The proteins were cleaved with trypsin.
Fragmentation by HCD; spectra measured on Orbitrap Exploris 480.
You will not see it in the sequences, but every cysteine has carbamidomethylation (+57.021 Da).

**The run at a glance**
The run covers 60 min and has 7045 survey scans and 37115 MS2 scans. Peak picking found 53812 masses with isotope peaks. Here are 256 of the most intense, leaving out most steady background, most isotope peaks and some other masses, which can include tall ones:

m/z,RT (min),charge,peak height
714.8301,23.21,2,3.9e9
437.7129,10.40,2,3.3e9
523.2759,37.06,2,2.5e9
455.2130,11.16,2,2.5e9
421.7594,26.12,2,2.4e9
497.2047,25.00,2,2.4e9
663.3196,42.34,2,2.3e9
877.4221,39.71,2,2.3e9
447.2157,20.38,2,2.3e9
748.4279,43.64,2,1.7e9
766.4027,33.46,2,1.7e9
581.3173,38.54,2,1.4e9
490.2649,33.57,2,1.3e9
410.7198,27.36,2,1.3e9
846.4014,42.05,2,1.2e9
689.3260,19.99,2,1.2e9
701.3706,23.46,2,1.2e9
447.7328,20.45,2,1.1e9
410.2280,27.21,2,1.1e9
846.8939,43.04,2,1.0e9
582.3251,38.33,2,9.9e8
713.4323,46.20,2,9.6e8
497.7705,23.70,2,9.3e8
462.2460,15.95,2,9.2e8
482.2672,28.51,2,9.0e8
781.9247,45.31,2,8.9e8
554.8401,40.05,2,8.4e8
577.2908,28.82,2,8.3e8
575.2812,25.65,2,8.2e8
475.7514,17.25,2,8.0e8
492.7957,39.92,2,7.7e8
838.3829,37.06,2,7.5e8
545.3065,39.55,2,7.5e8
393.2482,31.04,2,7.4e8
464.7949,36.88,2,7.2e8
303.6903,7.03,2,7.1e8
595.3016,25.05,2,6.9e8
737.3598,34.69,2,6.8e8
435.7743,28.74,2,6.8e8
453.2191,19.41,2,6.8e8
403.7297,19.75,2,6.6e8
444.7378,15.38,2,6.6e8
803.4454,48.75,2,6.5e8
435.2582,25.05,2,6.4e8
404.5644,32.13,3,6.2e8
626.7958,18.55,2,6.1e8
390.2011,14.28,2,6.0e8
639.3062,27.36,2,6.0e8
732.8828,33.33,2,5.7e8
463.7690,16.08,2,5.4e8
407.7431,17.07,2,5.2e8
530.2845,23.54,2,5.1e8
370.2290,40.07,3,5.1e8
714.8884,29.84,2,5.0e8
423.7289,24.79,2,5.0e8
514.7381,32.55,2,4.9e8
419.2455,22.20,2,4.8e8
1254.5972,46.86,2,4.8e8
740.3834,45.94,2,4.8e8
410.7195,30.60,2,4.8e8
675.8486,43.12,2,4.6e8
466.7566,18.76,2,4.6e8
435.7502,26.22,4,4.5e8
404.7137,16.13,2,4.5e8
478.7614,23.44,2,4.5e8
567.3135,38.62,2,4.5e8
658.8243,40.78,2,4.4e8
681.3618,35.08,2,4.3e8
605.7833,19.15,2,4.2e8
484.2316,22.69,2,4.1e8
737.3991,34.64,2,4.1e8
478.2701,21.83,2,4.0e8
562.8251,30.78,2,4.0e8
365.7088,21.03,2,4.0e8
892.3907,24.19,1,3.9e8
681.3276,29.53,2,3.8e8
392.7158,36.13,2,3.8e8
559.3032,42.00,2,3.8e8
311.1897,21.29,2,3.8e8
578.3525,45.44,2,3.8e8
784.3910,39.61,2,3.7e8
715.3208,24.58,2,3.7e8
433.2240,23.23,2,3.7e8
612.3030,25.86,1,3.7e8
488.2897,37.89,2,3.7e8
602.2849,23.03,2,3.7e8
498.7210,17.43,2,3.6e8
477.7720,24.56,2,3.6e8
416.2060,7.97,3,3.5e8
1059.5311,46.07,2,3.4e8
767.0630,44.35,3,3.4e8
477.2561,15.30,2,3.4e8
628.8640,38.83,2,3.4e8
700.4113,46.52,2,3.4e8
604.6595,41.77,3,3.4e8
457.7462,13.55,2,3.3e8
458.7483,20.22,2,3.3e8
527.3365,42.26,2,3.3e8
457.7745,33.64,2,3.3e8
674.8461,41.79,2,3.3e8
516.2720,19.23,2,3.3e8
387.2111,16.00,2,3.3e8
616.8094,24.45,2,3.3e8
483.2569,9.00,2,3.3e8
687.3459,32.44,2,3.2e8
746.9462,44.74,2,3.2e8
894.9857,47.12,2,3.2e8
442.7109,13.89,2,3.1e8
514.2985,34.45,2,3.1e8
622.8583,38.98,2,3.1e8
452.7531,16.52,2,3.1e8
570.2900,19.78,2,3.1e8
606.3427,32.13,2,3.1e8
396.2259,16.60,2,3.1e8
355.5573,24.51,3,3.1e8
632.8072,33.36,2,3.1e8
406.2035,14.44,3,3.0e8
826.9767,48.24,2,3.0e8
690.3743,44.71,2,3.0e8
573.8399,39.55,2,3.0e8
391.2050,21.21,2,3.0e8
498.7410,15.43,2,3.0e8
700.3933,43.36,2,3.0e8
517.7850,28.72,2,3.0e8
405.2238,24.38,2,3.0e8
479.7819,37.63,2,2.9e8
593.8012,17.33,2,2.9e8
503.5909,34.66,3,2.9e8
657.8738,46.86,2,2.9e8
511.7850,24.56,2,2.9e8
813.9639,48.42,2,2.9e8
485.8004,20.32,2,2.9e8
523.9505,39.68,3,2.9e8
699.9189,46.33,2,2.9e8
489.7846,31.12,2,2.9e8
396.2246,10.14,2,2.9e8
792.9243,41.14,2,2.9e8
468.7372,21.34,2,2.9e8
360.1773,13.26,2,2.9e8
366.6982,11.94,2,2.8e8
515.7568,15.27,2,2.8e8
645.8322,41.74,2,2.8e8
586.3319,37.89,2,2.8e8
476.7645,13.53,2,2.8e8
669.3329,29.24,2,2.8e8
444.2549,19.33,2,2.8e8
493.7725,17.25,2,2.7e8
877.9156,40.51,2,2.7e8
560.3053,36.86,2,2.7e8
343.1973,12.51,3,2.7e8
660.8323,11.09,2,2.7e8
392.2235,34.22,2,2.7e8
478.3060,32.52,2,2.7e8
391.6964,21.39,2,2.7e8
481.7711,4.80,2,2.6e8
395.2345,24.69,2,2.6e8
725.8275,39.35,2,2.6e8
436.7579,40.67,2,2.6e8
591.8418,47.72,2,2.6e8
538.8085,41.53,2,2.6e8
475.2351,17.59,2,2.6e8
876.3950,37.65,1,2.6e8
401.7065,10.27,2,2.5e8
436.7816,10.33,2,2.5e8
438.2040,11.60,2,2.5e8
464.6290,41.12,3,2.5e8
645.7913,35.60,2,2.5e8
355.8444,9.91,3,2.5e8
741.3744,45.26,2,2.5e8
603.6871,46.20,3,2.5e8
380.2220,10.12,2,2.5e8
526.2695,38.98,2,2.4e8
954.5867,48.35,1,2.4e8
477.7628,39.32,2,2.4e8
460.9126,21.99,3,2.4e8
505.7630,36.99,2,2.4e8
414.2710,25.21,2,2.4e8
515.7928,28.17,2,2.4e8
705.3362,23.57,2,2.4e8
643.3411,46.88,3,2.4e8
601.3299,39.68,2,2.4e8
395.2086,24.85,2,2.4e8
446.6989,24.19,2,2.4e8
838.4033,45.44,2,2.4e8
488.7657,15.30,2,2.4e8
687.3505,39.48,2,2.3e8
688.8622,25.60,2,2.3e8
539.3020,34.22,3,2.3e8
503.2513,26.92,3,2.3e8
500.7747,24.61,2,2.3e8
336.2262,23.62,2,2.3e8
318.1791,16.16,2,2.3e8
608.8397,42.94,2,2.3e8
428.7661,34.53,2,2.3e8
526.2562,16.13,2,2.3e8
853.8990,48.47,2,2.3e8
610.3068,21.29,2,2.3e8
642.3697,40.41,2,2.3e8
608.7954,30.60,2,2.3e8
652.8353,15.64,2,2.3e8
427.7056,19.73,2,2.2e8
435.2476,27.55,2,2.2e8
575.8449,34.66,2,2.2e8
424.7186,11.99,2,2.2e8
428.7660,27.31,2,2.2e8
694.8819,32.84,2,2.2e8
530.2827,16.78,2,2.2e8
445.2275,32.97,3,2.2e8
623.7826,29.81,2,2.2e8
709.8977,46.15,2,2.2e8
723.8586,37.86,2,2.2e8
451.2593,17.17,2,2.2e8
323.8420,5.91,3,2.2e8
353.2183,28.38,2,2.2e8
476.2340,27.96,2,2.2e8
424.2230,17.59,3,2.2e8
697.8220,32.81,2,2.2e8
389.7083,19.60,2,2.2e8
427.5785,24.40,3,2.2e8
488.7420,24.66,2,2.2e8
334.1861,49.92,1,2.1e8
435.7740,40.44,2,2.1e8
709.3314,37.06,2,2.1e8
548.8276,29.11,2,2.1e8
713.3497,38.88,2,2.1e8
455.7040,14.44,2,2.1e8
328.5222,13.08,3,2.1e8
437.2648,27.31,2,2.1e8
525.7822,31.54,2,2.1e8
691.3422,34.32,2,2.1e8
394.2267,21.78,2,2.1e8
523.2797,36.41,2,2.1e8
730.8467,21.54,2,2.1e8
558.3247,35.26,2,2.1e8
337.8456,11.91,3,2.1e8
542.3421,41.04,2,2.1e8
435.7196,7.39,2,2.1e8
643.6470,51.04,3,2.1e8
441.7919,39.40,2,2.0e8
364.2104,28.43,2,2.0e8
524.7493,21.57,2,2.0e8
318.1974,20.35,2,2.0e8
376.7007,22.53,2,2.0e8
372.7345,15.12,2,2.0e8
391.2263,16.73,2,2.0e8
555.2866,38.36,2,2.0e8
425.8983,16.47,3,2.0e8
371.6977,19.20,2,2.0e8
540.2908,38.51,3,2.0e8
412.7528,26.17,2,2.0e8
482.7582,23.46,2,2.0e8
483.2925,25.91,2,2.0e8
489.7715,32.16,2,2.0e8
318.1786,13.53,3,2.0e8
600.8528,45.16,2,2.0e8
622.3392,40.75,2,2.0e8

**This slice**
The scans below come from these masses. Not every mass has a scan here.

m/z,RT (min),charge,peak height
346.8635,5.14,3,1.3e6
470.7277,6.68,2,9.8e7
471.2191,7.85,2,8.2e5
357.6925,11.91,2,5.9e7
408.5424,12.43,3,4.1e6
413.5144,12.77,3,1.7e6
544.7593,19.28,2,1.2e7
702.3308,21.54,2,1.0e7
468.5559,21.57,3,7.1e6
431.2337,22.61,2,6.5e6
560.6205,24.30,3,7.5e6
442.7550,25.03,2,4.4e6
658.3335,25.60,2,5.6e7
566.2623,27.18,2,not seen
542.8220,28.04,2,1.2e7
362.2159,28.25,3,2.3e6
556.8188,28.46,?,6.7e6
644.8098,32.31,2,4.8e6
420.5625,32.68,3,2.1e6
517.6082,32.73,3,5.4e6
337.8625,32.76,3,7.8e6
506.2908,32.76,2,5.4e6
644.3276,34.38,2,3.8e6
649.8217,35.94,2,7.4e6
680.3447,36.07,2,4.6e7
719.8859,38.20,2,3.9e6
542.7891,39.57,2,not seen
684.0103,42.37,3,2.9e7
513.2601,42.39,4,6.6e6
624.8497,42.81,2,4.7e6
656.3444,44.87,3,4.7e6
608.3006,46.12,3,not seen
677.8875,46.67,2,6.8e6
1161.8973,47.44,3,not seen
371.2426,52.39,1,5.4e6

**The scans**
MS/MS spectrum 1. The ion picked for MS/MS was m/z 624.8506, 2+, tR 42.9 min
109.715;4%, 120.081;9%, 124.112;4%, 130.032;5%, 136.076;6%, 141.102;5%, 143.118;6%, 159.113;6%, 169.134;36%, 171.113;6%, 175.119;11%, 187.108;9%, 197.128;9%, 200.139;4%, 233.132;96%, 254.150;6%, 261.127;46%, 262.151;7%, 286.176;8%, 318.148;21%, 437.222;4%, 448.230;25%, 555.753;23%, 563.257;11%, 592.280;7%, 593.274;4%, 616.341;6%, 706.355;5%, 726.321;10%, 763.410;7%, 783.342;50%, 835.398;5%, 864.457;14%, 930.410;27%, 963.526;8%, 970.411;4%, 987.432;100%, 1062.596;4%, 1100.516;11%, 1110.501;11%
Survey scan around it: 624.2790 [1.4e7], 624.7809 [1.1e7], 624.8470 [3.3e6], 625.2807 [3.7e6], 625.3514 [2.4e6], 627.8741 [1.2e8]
Ions assigned: 120.081 F immonium; 159.113 a2; 175.119 y1; 187.108 b2; 286.176 b3; 616.341 y6; 763.410 y7; 864.457 y8; 963.526 y9; 1062.596 y10
Likeliest peptide: SVVVTFGGDLVR
Chance of being right: 90%
Lower-ranked matches: -
Another precursor seems to contribute: M(+15.99)LGFGYDWSR, 2+, precursor 624.28. Ions: 261.127 b2; 262.151 y2; 318.148 b3; 448.230 y3; 563.257 y4; 726.321 y5; 783.342 y6; 930.410 y7; 987.432 y8; 1100.516 y9

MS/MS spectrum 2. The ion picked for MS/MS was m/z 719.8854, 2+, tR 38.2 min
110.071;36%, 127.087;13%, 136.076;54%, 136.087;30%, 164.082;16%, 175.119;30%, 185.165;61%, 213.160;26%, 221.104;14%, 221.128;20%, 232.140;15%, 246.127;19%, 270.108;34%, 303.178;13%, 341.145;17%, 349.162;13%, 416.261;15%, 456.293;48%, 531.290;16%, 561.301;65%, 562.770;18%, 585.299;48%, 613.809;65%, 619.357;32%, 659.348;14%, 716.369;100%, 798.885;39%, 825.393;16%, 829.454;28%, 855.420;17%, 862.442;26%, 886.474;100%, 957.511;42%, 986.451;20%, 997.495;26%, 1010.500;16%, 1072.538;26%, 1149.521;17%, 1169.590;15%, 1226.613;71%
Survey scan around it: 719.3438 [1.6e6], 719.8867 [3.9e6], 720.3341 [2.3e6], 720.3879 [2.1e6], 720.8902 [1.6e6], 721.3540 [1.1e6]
Ions assigned: 175.119 y1; 185.165 a2; 213.160 b2; 232.140 y2; 270.108 int. GPD; 303.178 y3; 341.145 int. GPDA; 416.261 y4; 531.290 y5; 585.299 y12++; 613.809 y13++; 659.348 y6; 716.369 y7; 829.454 y8; 886.474 y9; 957.511 y10; 1072.538 y11; 1169.590 y12; 1226.613 y13
Likeliest peptide: LVGPDAGLGQDLAGR
Chance of being right: 99%
Lower-ranked matches: -

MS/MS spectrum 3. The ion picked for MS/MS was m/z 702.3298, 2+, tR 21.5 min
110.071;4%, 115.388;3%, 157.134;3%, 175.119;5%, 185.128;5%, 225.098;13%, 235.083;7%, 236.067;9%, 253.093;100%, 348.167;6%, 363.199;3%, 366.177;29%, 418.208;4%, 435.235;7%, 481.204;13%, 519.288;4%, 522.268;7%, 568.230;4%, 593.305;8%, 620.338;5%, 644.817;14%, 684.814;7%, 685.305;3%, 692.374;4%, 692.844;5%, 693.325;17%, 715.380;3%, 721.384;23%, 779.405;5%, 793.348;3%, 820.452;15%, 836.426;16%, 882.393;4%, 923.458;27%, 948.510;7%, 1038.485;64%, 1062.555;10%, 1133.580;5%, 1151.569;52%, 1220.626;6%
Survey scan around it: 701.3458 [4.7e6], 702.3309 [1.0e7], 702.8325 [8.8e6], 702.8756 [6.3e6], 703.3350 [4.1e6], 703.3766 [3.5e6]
Ions assigned: 110.071 H immonium; 175.119 y1; 225.098 a2; 235.083 b2-H2O; 253.093 b2; 348.167 b3-H2O; 366.177 b3; 418.208 y3-NH3; 435.235 y3; 481.204 b4; 522.268 y4; 568.230 b5; 593.305 y5; 644.817 y12++; 692.374 y6; 693.325 p-H2O++; 779.405 y7; 793.348 b8-H2O; 836.426 y8; 882.393 b9; 923.458 y9; 1038.485 y10; 1151.569 y11
Likeliest peptide: DHLDSGSVASPYR
Chance of being right: 99%
Lower-ranked matches: -
Another precursor seems to contribute: IASANQVTTGVTSR, 2+, precursor 702.88. Ions: 185.128 b2; 363.199 y3; 519.288 y5; 620.338 y6; 721.384 y7; 820.452 y8; 948.510 y9; 1062.555 y10; 1220.626 y12

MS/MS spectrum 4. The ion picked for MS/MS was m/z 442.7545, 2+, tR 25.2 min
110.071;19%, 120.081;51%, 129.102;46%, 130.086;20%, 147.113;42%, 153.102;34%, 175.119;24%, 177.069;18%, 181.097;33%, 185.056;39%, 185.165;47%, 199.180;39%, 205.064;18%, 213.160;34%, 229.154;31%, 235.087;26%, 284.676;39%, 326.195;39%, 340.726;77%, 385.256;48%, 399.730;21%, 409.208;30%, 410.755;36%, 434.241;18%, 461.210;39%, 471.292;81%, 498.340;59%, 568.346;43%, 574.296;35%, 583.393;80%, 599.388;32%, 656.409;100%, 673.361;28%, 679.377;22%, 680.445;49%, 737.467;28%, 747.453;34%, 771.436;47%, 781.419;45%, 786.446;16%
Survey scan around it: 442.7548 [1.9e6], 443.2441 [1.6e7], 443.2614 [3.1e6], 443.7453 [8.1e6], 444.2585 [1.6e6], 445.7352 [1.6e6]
Ions assigned: 175.119 y1; 177.069 a2; 205.064 b2; 340.726 y6++; 410.755 p-CH4SO++; 434.241 p-NH3++; 583.393 y5; 680.445 y6; 737.467 y7
Likeliest peptide: M(+15.99)GPPVVIR
Chance of being right: 99%
Lower-ranked matches: -

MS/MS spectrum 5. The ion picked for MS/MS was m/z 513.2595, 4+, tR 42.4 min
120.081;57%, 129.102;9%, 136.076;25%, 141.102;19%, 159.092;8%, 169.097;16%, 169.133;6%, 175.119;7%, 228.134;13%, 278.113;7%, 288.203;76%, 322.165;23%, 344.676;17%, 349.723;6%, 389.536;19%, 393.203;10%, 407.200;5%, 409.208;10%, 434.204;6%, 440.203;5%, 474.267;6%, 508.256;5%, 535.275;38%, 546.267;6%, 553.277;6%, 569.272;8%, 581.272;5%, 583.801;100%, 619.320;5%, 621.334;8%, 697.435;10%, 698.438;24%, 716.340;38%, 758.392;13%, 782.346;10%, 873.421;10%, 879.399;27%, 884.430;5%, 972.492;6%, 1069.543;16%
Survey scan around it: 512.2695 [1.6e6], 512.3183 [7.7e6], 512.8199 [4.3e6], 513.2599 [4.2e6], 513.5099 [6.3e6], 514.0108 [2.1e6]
Ions assigned: 120.081 F immonium; 136.076 Y immonium; 141.102 int. PA-CO; 169.097 int. PA; 175.119 y1; 278.113 int. GGY; 288.203 y2; 389.536 y10+++; 407.200 b7++; 409.208 int. PPVD; 434.204 b8-NH3++; 474.267 y4; 535.275 y9++; 546.267 int. PPVDH; 569.272 b5; 583.801 y10++; 619.320 y11++; 621.334 y5; 716.340 b6; 758.392 y6; 873.421 y7; 884.430 b8; 972.492 y8; 1069.543 y9
Likeliest peptide: YKGGYFPAPPVDHFADLR
Chance of being right: 99%
Lower-ranked matches: -

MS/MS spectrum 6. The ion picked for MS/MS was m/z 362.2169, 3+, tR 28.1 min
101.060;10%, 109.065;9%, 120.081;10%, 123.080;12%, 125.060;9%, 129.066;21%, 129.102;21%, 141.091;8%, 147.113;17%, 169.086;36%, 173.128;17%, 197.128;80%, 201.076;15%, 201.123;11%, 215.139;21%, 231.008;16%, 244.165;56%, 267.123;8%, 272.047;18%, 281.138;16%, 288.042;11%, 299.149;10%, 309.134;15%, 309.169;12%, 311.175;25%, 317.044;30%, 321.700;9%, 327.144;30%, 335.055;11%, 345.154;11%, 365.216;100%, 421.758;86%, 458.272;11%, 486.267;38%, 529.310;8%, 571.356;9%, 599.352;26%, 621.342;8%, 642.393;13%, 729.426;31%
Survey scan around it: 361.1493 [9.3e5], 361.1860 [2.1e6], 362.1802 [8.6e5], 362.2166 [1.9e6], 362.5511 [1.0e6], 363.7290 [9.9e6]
Ions assigned: 129.102 y1-H2O; 147.113 y1; 215.139 a2; 244.165 y2; 321.700 y5++; 365.216 y6++; 421.758 y7++; 486.267 int. SLRE; 529.310 y4; 642.393 y5; 729.426 y6
Likeliest peptide: EILSLREPK
Chance of being right: 99%
Lower-ranked matches: -

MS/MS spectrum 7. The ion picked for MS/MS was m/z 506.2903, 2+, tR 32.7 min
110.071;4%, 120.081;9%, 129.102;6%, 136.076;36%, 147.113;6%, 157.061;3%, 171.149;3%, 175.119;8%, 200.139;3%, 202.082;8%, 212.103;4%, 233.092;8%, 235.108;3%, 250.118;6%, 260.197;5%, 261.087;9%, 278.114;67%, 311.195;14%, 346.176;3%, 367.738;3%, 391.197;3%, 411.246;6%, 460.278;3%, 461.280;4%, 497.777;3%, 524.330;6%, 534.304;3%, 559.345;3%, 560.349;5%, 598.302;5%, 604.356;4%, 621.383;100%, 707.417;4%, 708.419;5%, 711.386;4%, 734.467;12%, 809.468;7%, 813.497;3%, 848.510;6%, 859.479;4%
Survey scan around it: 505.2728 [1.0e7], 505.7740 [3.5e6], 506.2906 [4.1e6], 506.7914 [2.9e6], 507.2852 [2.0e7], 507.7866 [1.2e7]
Ions assigned: 110.071 H immonium; 136.076 Y immonium; 175.119 y1; 250.118 a2; 261.087 b2-NH3; 278.114 b2; 311.195 y5++; 367.738 y6++; 391.197 b3; 411.246 y3; 497.777 p-NH3++; 524.330 y4; 604.356 y5-NH3; 621.383 y5; 734.467 y6; 848.510 y7
Likeliest peptide: YNIPIHVR
Chance of being right: 99%
Lower-ranked matches: -

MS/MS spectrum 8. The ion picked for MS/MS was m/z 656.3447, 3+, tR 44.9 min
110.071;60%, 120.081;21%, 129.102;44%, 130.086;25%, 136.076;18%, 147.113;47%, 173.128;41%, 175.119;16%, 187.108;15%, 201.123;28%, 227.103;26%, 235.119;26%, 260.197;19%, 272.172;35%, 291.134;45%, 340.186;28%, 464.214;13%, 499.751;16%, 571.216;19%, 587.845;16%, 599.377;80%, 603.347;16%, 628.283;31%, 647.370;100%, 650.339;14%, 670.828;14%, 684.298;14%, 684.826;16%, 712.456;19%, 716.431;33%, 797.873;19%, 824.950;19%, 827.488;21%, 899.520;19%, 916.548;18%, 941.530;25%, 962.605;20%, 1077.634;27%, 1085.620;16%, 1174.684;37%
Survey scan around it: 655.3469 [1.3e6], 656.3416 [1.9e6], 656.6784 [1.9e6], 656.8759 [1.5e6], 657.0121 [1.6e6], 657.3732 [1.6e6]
Ions assigned: -
Likeliest peptide: unassigned

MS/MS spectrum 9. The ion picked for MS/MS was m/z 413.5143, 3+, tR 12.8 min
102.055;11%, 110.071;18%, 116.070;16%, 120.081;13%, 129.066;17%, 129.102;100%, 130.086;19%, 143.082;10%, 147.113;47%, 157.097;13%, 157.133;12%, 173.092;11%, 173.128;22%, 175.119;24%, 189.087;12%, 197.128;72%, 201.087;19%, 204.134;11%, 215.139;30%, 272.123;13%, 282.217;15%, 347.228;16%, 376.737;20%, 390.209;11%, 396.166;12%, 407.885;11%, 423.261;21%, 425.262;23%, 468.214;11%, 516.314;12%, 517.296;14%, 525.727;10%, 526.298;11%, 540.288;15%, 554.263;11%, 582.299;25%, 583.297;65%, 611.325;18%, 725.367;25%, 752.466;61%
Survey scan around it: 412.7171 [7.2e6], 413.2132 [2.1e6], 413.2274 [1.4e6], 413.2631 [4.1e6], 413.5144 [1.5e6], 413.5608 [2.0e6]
Ions assigned: 102.055 E immonium; 129.102 y1-H2O; 130.086 y1-NH3; 147.113 y1; 189.087 b2; 468.214 y7++; 525.727 y8++
Likeliest peptide: STDSDWDREK
Chance of being right: 75%
Lower-ranked matches: -

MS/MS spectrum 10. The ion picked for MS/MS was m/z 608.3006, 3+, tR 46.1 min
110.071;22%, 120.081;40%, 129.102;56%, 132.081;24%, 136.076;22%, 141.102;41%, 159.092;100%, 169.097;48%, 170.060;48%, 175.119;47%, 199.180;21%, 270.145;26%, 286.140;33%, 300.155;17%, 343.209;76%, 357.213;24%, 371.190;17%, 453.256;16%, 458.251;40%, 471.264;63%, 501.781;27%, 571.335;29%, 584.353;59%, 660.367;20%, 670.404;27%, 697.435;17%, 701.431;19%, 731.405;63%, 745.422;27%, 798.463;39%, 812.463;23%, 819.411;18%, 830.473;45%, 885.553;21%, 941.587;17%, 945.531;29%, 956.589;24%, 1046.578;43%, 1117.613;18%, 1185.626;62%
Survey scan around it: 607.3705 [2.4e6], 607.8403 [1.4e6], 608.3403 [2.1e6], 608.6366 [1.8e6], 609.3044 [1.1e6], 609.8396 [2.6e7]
Ions assigned: 120.081 F immonium; 136.076 Y immonium; 159.092 W immonium; 175.119 y1; 343.209 y3; 453.256 y4-H2O; 471.264 y4; 584.353 y5; 697.435 y6; 812.463 y7; 1185.626 y10
Likeliest peptide: WCYKPFEDLIQPAR
Chance of being right: 99%
Lower-ranked matches: -

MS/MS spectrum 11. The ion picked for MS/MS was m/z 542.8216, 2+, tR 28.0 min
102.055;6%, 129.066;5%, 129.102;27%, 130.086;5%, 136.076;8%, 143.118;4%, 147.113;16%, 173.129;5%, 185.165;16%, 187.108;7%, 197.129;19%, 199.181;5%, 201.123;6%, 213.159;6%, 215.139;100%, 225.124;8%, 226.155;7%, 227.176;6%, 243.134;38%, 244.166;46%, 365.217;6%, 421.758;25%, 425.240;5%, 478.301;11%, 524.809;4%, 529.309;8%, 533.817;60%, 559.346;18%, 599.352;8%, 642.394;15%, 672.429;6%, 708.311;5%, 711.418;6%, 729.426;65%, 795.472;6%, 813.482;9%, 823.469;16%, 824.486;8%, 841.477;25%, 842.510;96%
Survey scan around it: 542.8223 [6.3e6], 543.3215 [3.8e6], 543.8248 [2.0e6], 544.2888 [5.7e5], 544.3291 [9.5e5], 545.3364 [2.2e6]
Same neutral mass as scan 6, at another charge and at about the same time. The peaks in common include scan 6's y1, y2, y4, y5, y6, y6++ and y7++.
Ions assigned: 102.055 a1; 129.102 y1-H2O; 130.086 y1-NH3; 147.113 y1; 173.129 int. LS-CO; 199.181 int. IL-CO; 201.123 int. LS; 215.139 a2; 225.124 b2-H2O; 226.155 y2-H2O; 227.176 int. IL; 243.134 b2; 244.166 y2; 365.217 y6++; 421.758 y7++; 425.240 b4-H2O; 478.301 y8++; 529.309 y4; 533.817 p-H2O++; 642.394 y5; 711.418 y6-H2O; 729.426 y6; 813.482 a7; 823.469 b7-H2O; 841.477 b7; 842.510 y7
Likeliest peptide: EILSLREPK
Chance of being right: 99%
Lower-ranked matches: -

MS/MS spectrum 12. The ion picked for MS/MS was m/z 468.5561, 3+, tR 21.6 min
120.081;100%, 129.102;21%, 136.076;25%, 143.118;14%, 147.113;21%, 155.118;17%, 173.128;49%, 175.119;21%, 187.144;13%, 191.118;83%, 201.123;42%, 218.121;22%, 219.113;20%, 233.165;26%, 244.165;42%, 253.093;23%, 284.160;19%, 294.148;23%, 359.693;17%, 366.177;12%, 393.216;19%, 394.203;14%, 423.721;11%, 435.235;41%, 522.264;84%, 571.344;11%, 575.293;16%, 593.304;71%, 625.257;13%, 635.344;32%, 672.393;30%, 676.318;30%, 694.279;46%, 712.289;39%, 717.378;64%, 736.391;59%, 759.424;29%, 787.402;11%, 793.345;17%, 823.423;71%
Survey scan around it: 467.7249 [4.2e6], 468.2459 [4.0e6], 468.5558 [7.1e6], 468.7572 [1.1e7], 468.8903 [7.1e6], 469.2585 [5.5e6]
The same neutral mass as scan 3, in a different charge state and at about the same time. Shared peaks include that scan's b2, b3, y1, y3, y4 and y5.
Ions assigned: 136.076 Y immonium; 175.119 y1; 218.121 y3++; 253.093 b2; 366.177 b3; 435.235 y3; 522.264 y4; 575.293 y5-H2O; 593.304 y5; 625.257 b6; 694.279 b7-H2O; 712.289 b7; 793.345 b8-H2O
Likeliest peptide: DHLDSGSVASPYR
Chance of being right: 99%
Lower-ranked matches: -

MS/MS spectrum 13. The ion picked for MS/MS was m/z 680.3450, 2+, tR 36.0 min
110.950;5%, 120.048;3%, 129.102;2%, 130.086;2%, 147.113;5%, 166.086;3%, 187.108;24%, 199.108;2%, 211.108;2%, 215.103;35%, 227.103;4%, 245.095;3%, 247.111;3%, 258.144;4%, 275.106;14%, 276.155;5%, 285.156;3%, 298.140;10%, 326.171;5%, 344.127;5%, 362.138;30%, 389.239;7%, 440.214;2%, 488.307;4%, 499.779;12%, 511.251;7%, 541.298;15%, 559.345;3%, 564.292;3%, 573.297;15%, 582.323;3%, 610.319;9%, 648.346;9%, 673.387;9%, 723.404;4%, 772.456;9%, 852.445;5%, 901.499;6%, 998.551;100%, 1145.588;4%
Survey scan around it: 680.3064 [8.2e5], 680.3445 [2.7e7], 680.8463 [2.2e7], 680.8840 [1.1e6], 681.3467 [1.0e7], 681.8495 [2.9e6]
Ions assigned: 129.102 y1-H2O; 130.086 y1-NH3; 147.113 y1; 187.108 a2; 199.108 int. PE-CO; 215.103 b2; 227.103 int. PE; 245.095 int. M(+15.99)P; 247.111 int. VM(+15.99); 258.144 y2-H2O; 276.155 y2; 285.156 int. VNA; 298.140 b3-CH4SO; 326.171 int. PEV; 344.127 b3-H2O; 362.138 b3; 389.239 y3; 440.214 int. PEVN; 488.307 y4; 499.779 y9++; 511.251 int. PEVNA; 541.298 y10-CH4SO++; 559.345 y5; 564.292 y10-H2O++; 573.297 y10++; 610.319 int. PEVNAV; 648.346 p-CH4SO++; 673.387 y6; 772.456 y7; 901.499 y8; 998.551 y9; 1145.588 y10
Likeliest peptide: DVM(+15.99)PEVNAVLEK
Chance of being right: 99%
Lower-ranked matches: -

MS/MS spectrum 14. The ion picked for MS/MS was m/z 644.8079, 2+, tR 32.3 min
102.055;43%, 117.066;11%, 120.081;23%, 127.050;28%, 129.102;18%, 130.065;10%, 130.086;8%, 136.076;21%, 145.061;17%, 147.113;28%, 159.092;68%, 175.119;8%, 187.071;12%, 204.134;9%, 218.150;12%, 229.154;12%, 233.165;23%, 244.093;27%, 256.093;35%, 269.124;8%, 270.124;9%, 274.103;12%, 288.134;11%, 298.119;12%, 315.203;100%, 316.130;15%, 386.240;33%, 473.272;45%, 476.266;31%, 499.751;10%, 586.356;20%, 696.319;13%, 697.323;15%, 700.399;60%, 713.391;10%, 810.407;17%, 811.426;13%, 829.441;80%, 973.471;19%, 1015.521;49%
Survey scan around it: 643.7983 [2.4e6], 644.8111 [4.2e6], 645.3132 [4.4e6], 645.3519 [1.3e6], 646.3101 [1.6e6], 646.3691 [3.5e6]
Ions assigned: 102.055 E immonium; 117.066 a2; 127.050 b2-H2O; 129.102 y1-H2O; 130.086 y1-NH3; 145.061 b2; 147.113 y1; 159.092 W immonium; 218.150 y2; 244.093 int. EN; 256.093 b3-H2O; 274.103 b3; 288.134 int. EW-CO; 298.119 int. EW-H2O; 315.203 y3; 316.130 int. EW; 386.240 y4; 473.272 y5; 499.751 y9-NH3++; 586.356 y6; 700.399 y7; 811.426 y8-H2O; 829.441 y8; 1015.521 y9
Likeliest peptide: GSEWENLSAPAK
Chance of being right: 90%
Lower-ranked matches: -

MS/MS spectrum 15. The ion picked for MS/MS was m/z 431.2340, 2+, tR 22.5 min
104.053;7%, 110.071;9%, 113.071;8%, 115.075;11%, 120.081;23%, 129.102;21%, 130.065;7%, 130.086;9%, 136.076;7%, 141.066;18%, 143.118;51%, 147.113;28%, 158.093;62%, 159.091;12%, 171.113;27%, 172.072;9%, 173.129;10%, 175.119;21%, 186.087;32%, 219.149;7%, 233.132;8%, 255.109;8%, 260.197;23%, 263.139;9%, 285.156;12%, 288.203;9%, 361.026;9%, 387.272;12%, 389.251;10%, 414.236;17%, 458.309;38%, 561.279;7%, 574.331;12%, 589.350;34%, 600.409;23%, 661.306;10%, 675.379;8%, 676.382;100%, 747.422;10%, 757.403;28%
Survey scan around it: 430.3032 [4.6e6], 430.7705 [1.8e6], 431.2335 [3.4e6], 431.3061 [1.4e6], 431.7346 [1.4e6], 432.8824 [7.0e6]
Ions assigned: 104.053 M immonium; 143.118 int. AV-CO; 158.093 a2; 171.113 int. AV; 175.119 y1; 186.087 b2; 255.109 b3-H2O; 288.203 y2; 387.272 y3; 458.309 y4; 589.350 y5; 676.382 y6; 747.422 y7
Likeliest peptide: NASMAVLR
Chance of being right: 99%
Lower-ranked matches: -

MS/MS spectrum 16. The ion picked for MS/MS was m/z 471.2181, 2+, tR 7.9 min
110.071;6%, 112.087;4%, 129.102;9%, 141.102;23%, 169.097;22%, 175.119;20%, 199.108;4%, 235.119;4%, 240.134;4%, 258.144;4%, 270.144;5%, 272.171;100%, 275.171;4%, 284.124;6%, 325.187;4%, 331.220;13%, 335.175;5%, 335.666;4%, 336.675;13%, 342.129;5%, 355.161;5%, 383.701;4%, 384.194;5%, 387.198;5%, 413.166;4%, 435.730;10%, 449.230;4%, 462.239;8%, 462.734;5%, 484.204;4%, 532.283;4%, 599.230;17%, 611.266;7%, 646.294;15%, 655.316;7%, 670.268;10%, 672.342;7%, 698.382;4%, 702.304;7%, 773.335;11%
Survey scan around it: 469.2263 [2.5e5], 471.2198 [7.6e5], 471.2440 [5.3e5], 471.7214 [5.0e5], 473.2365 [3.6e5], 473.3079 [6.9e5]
Ions assigned: 112.087 R-NH3 immonium; 141.102 a2; 169.097 b2; 175.119 y1; 240.134 b3; 272.171 y2; 284.124 int. PAD; 355.161 b4; 387.198 y3; 413.166 int. PADE; 484.204 b5; 599.230 int. PADEAN(+0.98); 670.268 b7; 702.304 y6; 773.335 y7
Likeliest peptide: APADEAN(+0.98)PR
Chance of being right: 98%
Lower-ranked matches: -

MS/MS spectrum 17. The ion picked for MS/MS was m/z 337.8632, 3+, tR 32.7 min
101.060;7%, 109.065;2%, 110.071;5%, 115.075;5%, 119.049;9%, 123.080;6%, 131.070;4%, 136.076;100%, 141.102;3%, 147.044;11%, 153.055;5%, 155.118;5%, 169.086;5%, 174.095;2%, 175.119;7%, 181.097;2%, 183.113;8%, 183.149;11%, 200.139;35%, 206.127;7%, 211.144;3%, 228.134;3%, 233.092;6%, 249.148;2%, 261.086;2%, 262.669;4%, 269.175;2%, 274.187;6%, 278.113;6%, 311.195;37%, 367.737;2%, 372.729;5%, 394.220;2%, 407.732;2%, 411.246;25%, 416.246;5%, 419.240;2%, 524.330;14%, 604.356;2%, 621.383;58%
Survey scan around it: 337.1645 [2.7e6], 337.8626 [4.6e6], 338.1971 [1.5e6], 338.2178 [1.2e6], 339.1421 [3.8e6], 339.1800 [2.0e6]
The same neutral mass as scan 7, at another charge and at about the same time. Shared peaks include scan 7's b2, y1, y3, y4, y5, y5++ and y6++.
Ions assigned: 110.071 H immonium; 136.076 Y immonium; 175.119 y1; 183.149 int. IP-CO; 200.139 int. NI-CO; 206.127 y3++; 211.144 int. IP; 228.134 int. NI; 261.086 b2-NH3; 262.669 y4++; 274.187 y2; 278.113 b2; 311.195 y5++; 367.737 y6++; 394.220 y3-NH3; 411.246 y3; 416.246 y7-NH3++; 524.330 y4; 604.356 y5-NH3; 621.383 y5
Likeliest peptide: YNIPIHVR
Chance of being right: 99%
Lower-ranked matches: -

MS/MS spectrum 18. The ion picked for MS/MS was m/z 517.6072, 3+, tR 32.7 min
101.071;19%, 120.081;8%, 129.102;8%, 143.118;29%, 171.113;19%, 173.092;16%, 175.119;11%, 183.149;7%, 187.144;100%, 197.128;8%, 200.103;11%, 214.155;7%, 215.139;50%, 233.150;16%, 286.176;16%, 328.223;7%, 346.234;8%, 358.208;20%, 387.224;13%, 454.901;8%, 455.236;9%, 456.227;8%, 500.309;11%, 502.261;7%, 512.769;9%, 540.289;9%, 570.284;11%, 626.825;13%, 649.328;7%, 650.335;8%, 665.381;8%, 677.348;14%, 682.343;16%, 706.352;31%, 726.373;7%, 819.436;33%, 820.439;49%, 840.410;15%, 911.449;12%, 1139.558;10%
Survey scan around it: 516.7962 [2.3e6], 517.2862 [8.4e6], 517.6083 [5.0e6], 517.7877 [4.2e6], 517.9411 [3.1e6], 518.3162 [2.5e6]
Ions assigned: 101.071 Q immonium; 143.118 a2; 171.113 b2; 175.119 y1; 456.227 y7++; 512.769 y8++; 540.289 y4; 570.284 y9++; 626.825 y10++; 677.348 y5; 682.343 y11-NH3++; 726.373 y12++; 840.410 y6; 911.449 y7; 1139.558 y9
Likeliest peptide: VAQIDLAYHDIHR
Chance of being right: 99%
Lower-ranked matches: -

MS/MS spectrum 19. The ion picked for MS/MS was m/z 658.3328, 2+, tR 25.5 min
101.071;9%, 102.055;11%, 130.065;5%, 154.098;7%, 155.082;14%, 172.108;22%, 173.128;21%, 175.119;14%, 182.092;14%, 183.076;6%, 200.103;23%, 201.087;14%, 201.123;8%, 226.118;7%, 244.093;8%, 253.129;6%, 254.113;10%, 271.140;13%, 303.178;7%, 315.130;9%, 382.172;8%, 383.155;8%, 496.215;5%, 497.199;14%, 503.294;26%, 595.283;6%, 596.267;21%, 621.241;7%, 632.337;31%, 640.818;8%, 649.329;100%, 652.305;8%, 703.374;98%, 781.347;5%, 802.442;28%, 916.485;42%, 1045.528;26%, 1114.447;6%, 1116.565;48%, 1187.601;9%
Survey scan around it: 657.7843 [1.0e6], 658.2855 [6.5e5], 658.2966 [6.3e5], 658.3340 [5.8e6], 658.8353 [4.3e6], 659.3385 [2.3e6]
Ions assigned: 101.071 a1; 102.055 E immonium; 172.108 a2; 173.128 int. SL-CO; 175.119 y1; 182.092 b2-H2O; 183.076 b2-NH3; 200.103 b2; 201.087 int. AE; 201.123 int. SL; 244.093 int. EN; 253.129 b3-H2O; 254.113 b3-NH3; 271.140 b3; 303.178 y2; 315.130 int. AEN; 382.172 b4-H2O; 383.155 b4-NH3; 496.215 b5-H2O; 497.199 b5-NH3; 503.294 y4; 595.283 b6-H2O; 596.267 b6-NH3; 632.337 y5; 649.329 p-H2O++; 703.374 y6; 802.442 y7; 916.485 y8; 1045.528 y9; 1116.565 y10; 1187.601 y11
Likeliest peptide: QAAENVAESLQR
Chance of being right: 99%
Lower-ranked matches: -

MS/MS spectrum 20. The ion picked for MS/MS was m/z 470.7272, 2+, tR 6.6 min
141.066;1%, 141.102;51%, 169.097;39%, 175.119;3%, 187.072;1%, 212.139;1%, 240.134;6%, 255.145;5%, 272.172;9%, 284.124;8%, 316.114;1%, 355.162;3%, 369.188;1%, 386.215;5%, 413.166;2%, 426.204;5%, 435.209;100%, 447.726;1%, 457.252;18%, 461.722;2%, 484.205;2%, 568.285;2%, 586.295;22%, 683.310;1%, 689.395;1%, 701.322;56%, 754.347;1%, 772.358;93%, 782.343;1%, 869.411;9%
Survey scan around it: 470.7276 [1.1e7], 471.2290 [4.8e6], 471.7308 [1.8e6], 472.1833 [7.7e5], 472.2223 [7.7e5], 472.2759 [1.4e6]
Compared with scan 16, the neutral mass is about 0.98 Da lighter. Recurring here: scan 16's b2, b3, b4, b5, y1 and y2. Shifted by that mass: scan 16's y3 to 386.215, y6 to 701.322, y7 to 772.358.
Ions assigned: 141.102 a2; 169.097 b2; 175.119 y1; 187.072 int. AD; 212.139 a3; 240.134 b3; 255.145 y2-NH3; 272.172 y2; 284.124 int. PAD; 316.114 int. ADE; 355.162 b4; 369.188 y3-NH3; 386.215 y3; 413.166 int. PADE; 426.204 y8-H2O++; 435.209 y8++; 457.252 y4; 461.722 p-H2O++; 484.205 b5; 568.285 y5-H2O; 586.295 y5; 683.310 y6-H2O; 701.322 y6; 754.347 y7-H2O; 772.358 y7; 869.411 y8
Likeliest peptide: APADEANPR
Chance of being right: 99%
Lower-ranked matches: -

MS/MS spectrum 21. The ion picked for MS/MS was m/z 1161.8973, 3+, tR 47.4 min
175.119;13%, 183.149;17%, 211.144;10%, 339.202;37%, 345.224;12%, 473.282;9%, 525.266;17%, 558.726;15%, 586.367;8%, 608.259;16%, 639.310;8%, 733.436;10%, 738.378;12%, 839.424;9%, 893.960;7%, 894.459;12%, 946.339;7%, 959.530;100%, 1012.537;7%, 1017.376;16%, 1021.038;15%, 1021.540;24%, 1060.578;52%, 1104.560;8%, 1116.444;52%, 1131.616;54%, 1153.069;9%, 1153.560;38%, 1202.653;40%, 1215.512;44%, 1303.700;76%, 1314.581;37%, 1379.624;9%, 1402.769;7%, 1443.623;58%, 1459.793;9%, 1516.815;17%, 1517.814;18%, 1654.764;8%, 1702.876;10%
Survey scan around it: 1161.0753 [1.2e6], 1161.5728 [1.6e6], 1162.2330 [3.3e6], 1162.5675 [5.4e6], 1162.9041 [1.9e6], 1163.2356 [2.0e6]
Ions assigned: 175.119 y1; 183.149 int. PI-CO; 211.144 int. PI; 339.202 int. PIQ; 345.224 y3; 473.282 y4; 525.266 int. PIQGE; 558.726 b10++; 586.367 y5; 608.259 b11++; 733.436 y6; 946.339 b8; 959.530 y8; 1017.376 b9; 1021.038 y20++; 1021.540 y20++ 13C; 1060.578 y9; 1116.444 b10; 1131.616 y10; 1202.653 y11; 1215.512 b11; 1303.700 y12; 1314.581 b12; 1379.624 b13-CH4SO; 1402.769 y13; 1443.623 b13; 1459.793 y14; 1516.815 y15; 1517.814 y15 13C; 1702.876 y17
Likeliest peptide: AVM(+15.99)DDHTCAVVVEPIQGEGGVTAATPEFLQGLR
Chance of being right: 99%
Lower-ranked matches: -

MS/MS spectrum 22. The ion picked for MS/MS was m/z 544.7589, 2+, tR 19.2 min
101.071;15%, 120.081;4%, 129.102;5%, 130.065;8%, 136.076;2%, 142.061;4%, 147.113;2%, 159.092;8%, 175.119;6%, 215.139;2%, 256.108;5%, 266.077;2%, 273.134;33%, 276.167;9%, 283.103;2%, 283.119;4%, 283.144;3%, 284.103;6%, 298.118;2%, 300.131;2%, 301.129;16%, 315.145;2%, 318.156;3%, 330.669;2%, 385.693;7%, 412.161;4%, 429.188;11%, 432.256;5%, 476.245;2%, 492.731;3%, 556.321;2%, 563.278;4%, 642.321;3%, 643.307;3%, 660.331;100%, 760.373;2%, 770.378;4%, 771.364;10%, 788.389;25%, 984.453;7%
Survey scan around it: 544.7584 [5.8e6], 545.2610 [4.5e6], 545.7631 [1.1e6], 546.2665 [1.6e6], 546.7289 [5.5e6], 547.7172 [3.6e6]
Ions assigned: 101.071 Q immonium; 159.092 W immonium; 175.119 y1; 273.134 a2; 276.167 y2; 283.119 b2-H2O; 284.103 b2-NH3; 301.129 b2; 315.145 int. WQ; 330.669 y6++; 385.693 y7-H2O++; 412.161 b3-NH3; 429.188 b3; 476.245 y4; 563.278 y5; 642.321 y6-H2O; 643.307 y6-NH3; 660.331 y6; 770.378 y7-H2O; 771.364 y7-NH3; 788.389 y7
Likeliest peptide: NWQPSAETR
Chance of being right: 99%
Lower-ranked matches: -

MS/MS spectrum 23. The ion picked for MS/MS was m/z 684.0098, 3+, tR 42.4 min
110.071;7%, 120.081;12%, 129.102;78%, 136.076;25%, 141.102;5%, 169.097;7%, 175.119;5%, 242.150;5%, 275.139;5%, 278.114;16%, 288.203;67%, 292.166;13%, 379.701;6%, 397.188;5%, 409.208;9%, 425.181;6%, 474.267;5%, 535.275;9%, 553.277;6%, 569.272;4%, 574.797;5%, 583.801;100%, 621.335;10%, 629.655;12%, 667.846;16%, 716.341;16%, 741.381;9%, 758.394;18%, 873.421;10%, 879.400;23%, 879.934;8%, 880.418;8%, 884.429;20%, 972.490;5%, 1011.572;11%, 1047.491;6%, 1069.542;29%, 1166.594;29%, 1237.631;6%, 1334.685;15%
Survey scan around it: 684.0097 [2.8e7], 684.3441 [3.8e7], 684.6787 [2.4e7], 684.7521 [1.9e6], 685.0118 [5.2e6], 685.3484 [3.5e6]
The same neutral mass as scan 5, at another charge and at about the same time. Recurring here: scan 5's y4, y5, y6, y7, y8, y9, y9++ and y10++.
Ions assigned: 110.071 H immonium; 120.081 F immonium; 136.076 Y immonium; 141.102 int. PA-CO; 169.097 int. PA; 175.119 y1; 275.139 b2-NH3; 278.114 int. GGY; 288.203 y2; 292.166 b2; 379.701 y6++; 409.208 int. PPVD; 425.181 int. GGYF; 474.267 y4; 535.275 y9++; 569.272 b5; 574.797 y10-H2O++; 583.801 y10++; 621.335 y5; 629.655 y17+++; 667.846 y12++; 716.341 b6; 741.381 y13++; 758.394 y6; 873.421 y7; 879.934 y16++; 884.429 b8; 972.490 y8; 1069.542 y9; 1166.594 y10; 1237.631 y11; 1334.685 y12
Likeliest peptide: YKGGYFPAPPVDHFADLR
Chance of being right: 99%
Lower-ranked matches: -

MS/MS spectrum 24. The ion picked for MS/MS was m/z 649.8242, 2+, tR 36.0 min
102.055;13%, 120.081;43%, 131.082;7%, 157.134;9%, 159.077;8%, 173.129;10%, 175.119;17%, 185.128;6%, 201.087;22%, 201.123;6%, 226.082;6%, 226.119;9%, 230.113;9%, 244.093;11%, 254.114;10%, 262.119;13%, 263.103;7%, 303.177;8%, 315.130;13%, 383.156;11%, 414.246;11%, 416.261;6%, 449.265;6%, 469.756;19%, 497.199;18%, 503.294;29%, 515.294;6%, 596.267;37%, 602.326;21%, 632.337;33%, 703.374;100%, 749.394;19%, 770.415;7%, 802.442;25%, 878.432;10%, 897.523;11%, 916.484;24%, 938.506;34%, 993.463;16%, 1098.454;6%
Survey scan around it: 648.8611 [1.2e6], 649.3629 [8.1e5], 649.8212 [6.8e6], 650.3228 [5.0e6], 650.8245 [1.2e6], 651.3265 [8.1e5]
Against scan 19, the neutral mass is about 17.02 Da lighter. Recurring here: scan 19's y1, y2, y4, y5, y6, y7 and y8.
Ions assigned: 102.055 E immonium; 173.129 int. SL-CO; 175.119 y1; 201.087 int. AE; 201.123 int. SL; 226.082 int. EN-H2O; 226.119 a3; 244.093 int. EN; 254.114 b3; 303.177 y2; 315.130 int. AEN; 383.156 b4; 416.261 y3; 497.199 b5; 503.294 y4; 596.267 b6; 632.337 y5; 703.374 y6; 802.442 y7; 916.484 y8
Likeliest peptide: (-17.03)-QAAENVAESLQR
Chance of being right: 90%
Lower-ranked matches: -
Another precursor seems to contribute: SAFDEFSTPAAR, 2+, precursor 649.81. Ions: 159.077 b2; 414.246 y4; 515.294 y5; 602.326 y6; 749.394 y7; 878.432 y8; 993.463 y9

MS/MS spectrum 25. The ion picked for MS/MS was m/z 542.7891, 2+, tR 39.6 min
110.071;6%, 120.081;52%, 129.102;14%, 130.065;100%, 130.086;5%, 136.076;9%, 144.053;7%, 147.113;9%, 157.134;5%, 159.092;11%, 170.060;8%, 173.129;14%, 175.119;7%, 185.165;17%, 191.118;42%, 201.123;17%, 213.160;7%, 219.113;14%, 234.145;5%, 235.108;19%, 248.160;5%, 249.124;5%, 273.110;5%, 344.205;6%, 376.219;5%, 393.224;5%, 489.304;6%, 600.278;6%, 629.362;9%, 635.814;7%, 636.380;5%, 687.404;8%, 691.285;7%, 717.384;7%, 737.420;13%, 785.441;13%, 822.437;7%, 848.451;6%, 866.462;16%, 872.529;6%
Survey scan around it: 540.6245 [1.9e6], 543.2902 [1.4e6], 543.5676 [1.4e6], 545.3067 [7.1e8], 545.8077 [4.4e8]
Ions assigned: 120.081 F immonium; 129.102 y1-H2O; 130.086 y1-NH3; 147.113 y1; 191.118 a2; 219.113 b2; 248.160 y2; 376.219 y3; 489.304 y4; 737.420 y6; 848.451 y7-H2O; 866.462 y7
Likeliest peptide: AFETFLQTK
Chance of being right: 99%
Lower-ranked matches: -

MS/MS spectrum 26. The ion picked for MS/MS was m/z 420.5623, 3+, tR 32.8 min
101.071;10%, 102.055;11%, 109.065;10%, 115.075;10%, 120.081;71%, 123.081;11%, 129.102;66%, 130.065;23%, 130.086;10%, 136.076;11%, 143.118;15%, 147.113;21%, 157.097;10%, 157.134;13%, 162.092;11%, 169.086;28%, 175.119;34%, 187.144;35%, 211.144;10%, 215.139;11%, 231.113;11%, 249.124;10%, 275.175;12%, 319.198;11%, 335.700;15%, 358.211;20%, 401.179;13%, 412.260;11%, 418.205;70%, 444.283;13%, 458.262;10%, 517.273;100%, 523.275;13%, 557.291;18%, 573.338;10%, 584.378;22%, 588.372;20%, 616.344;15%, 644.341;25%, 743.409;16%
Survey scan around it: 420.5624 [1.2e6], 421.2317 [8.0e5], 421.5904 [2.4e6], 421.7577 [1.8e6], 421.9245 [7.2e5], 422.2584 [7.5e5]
Ions assigned: 102.055 E immonium; 175.119 y1; 187.144 a2; 215.139 b2; 401.179 y3-NH3; 418.205 y3; 458.262 b4; 517.273 y4; 523.275 y8++; 616.344 y5; 644.341 b5; 743.409 b6
Likeliest peptide: TLKDWVVNER
Chance of being right: 99%
Lower-ranked matches: -

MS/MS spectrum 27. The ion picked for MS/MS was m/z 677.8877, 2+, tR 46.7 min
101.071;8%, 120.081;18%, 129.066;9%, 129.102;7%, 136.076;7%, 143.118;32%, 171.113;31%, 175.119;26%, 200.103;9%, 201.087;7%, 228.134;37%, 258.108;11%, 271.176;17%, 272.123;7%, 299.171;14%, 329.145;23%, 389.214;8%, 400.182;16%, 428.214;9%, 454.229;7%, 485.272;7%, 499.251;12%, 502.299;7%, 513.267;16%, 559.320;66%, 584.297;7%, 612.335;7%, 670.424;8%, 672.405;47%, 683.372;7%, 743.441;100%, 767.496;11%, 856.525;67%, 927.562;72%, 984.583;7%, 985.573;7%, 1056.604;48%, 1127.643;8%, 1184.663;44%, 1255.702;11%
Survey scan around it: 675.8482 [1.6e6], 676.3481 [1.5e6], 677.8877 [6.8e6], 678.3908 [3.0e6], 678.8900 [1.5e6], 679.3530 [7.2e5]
Ions assigned: 101.071 int. AG-CO; 129.066 int. AG; 143.118 a2; 171.113 b2; 175.119 y1; 200.103 int. AGA; 201.087 int. AE; 228.134 b3; 258.108 int. GAE; 271.176 a4; 272.123 int. AEA; 299.171 b4; 329.145 int. AGAE; 389.214 y3; 428.214 b5; 485.272 y4-NH3; 499.251 b6; 502.299 y4; 559.320 y5; 612.335 b7; 672.405 y6; 683.372 b8; 743.441 y7; 856.525 y8; 927.562 y9; 1056.604 y10; 1127.643 y11; 1184.663 y12; 1255.702 y13
Likeliest peptide: VAGAEALALGLVDR
Chance of being right: 99%
Lower-ranked matches: -

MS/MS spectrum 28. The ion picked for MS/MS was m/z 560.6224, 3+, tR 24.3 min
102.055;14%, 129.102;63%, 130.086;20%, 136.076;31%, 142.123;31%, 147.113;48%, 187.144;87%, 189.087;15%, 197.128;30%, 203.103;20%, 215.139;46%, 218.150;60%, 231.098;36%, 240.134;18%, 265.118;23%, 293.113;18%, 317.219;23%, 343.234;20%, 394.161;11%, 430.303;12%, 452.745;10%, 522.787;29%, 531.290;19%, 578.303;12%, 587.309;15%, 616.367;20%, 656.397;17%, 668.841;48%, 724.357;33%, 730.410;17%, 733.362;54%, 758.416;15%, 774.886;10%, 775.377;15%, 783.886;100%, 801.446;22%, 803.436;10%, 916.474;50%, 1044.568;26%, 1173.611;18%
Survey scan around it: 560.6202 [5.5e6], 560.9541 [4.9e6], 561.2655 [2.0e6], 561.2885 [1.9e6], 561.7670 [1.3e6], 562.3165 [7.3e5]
Ions assigned: 102.055 E immonium; 129.102 y1-H2O; 130.086 y1-NH3; 136.076 Y immonium; 147.113 y1; 187.144 a2; 197.128 b2-H2O; 203.103 int. TE-CO; 215.139 b2; 218.150 y2; 231.098 int. TE; 265.118 int. EY-CO; 293.113 int. EY; 317.219 y3; 394.161 int. TEY; 430.303 y4; 522.787 y10++; 578.303 y11-H2O++; 587.309 y11++; 616.367 y6; 668.841 y12++; 724.357 y13-H2O++; 730.410 y7; 733.362 y13++; 774.886 y14-H2O++; 775.377 y14-NH3++; 783.886 y14++; 801.446 y8; 916.474 y9; 1044.568 y10; 1173.611 y11
Likeliest peptide: ITEYEKDANGELVAK
Chance of being right: 99%
Lower-ranked matches: -

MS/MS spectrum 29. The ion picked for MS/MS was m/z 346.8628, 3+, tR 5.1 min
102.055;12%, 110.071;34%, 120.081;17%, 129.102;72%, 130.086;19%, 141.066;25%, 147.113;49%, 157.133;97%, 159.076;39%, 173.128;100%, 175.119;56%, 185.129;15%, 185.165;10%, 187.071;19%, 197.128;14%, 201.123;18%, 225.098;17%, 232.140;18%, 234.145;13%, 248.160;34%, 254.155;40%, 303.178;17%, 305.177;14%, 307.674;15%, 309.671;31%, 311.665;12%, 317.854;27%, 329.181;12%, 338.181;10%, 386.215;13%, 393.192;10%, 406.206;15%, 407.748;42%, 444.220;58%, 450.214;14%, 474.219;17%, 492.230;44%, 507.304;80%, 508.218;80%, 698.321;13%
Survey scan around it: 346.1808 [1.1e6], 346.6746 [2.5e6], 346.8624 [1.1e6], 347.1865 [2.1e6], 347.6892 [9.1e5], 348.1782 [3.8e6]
Ions assigned: 102.055 E immonium; 110.071 H immonium; 175.119 y1; 303.178 y3; 406.206 y7++; 698.321 y6
Likeliest peptide: KVLEEHGAR
Chance of being right: 90%
Lower-ranked matches: -

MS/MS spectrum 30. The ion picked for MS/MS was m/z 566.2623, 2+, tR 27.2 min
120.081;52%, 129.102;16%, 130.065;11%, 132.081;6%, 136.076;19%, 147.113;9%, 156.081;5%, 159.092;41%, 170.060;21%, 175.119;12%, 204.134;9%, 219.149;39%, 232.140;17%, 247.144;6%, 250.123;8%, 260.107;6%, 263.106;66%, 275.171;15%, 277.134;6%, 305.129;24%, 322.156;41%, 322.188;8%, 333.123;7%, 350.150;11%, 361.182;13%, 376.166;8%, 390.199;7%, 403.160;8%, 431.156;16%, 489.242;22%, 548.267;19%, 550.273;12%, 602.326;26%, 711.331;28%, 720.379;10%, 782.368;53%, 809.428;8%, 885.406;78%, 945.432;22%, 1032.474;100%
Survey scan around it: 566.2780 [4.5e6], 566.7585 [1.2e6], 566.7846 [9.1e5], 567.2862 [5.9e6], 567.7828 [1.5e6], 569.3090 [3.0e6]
Ions assigned: 129.102 y1-H2O; 136.076 Y immonium; 147.113 y1; 159.092 W immonium; 204.134 y2; 275.171 y3; 322.156 a2; 350.150 b2; 390.199 y4; 548.267 y6; 711.331 y7; 782.368 y8; 945.432 y9
Likeliest peptide: WYAYGTDAGK
Chance of being right: 90%
Lower-ranked matches: -

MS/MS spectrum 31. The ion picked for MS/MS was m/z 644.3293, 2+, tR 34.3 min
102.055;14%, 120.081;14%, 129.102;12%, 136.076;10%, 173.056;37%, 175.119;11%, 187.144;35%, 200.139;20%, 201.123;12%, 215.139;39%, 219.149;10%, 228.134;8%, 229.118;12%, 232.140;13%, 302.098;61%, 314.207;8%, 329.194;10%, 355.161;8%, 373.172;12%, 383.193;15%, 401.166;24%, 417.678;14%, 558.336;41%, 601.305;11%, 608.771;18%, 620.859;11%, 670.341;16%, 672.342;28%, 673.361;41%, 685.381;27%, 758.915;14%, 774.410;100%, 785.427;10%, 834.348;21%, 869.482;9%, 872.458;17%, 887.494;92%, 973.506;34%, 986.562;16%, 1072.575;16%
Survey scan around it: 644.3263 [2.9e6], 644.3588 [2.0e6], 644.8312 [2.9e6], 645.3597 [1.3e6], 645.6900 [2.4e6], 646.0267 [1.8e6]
Ions assigned: 102.055 a1; 129.102 y1-H2O; 302.098 b3; 373.172 a4; 401.166 b4; 774.410 y8; 869.482 y9-H2O; 887.494 y9; 986.562 y10
Likeliest peptide: EGDVLGQAQSGVK
Chance of being right: 70%
Lower-ranked matches: -
Another precursor seems to contribute: TLVTSIANSAPGR, 2+, precursor 643.86. Ions: 175.119 y1; 215.139 b2; 232.140 y2; 314.207 b3; 329.194 y3; 601.305 y6; 672.342 y7; 785.427 y8; 872.458 y9; 973.506 y10; 1072.575 y11

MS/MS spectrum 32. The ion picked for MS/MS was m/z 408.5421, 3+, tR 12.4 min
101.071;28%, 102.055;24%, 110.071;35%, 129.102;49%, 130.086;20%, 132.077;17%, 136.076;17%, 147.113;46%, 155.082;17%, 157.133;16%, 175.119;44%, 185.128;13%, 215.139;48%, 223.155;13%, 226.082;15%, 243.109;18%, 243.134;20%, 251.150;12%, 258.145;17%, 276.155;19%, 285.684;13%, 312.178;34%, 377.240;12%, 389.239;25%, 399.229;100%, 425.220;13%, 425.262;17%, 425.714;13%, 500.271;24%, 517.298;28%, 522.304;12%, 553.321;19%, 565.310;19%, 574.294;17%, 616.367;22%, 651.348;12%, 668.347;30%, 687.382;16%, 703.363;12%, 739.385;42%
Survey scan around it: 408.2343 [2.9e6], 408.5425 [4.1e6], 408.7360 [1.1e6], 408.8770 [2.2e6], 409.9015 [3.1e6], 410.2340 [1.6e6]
Ions assigned: 101.071 Q immonium; 102.055 E immonium; 110.071 H immonium; 175.119 y1; 215.139 a2; 243.134 b2; 312.178 y2; 425.220 y7-H2O++; 425.262 y3; 425.714 y7-NH3++; 553.321 y4; 668.347 y5; 739.385 y6
Likeliest peptide: LENQADQIHR
Chance of being right: 99%
Lower-ranked matches: -

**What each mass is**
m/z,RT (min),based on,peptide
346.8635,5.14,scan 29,KVLEEHGAR
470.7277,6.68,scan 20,APADEANPR
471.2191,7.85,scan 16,APADEAN(+0.98)PR
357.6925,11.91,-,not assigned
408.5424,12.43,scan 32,LENQADQIHR
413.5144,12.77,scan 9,STDSDWDREK (uncertain)
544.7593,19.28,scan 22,NWQPSAETR
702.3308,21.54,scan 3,DHLDSGSVASPYR
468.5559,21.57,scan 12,DHLDSGSVASPYR
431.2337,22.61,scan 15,NASMAVLR
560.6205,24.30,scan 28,ITEYEKDANGELVAK
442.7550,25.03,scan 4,M(+15.99)GPPVVIR
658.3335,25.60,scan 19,QAAENVAESLQR
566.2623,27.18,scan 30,WYAYGTDAGK
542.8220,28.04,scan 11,EILSLREPK
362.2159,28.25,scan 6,EILSLREPK
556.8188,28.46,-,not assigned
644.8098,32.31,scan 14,GSEWENLSAPAK
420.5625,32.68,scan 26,TLKDWVVNER
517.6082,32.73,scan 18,VAQIDLAYHDIHR
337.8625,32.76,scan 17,YNIPIHVR
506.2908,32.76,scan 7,YNIPIHVR
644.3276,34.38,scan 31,EGDVLGQAQSGVK (uncertain)
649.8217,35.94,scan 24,(-17.03)-QAAENVAESLQR
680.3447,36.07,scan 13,DVM(+15.99)PEVNAVLEK
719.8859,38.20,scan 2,LVGPDAGLGQDLAGR
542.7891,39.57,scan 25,AFETFLQTK
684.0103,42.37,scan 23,YKGGYFPAPPVDHFADLR
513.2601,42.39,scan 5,YKGGYFPAPPVDHFADLR
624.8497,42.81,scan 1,SVVVTFGGDLVR
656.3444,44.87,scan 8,not assigned
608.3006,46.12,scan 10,WCYKPFEDLIQPAR
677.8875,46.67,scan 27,VAGAEALALGLVDR
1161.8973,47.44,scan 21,AVM(+15.99)DDHTCAVVVEPIQGEGGVTAATPEFLQGLR
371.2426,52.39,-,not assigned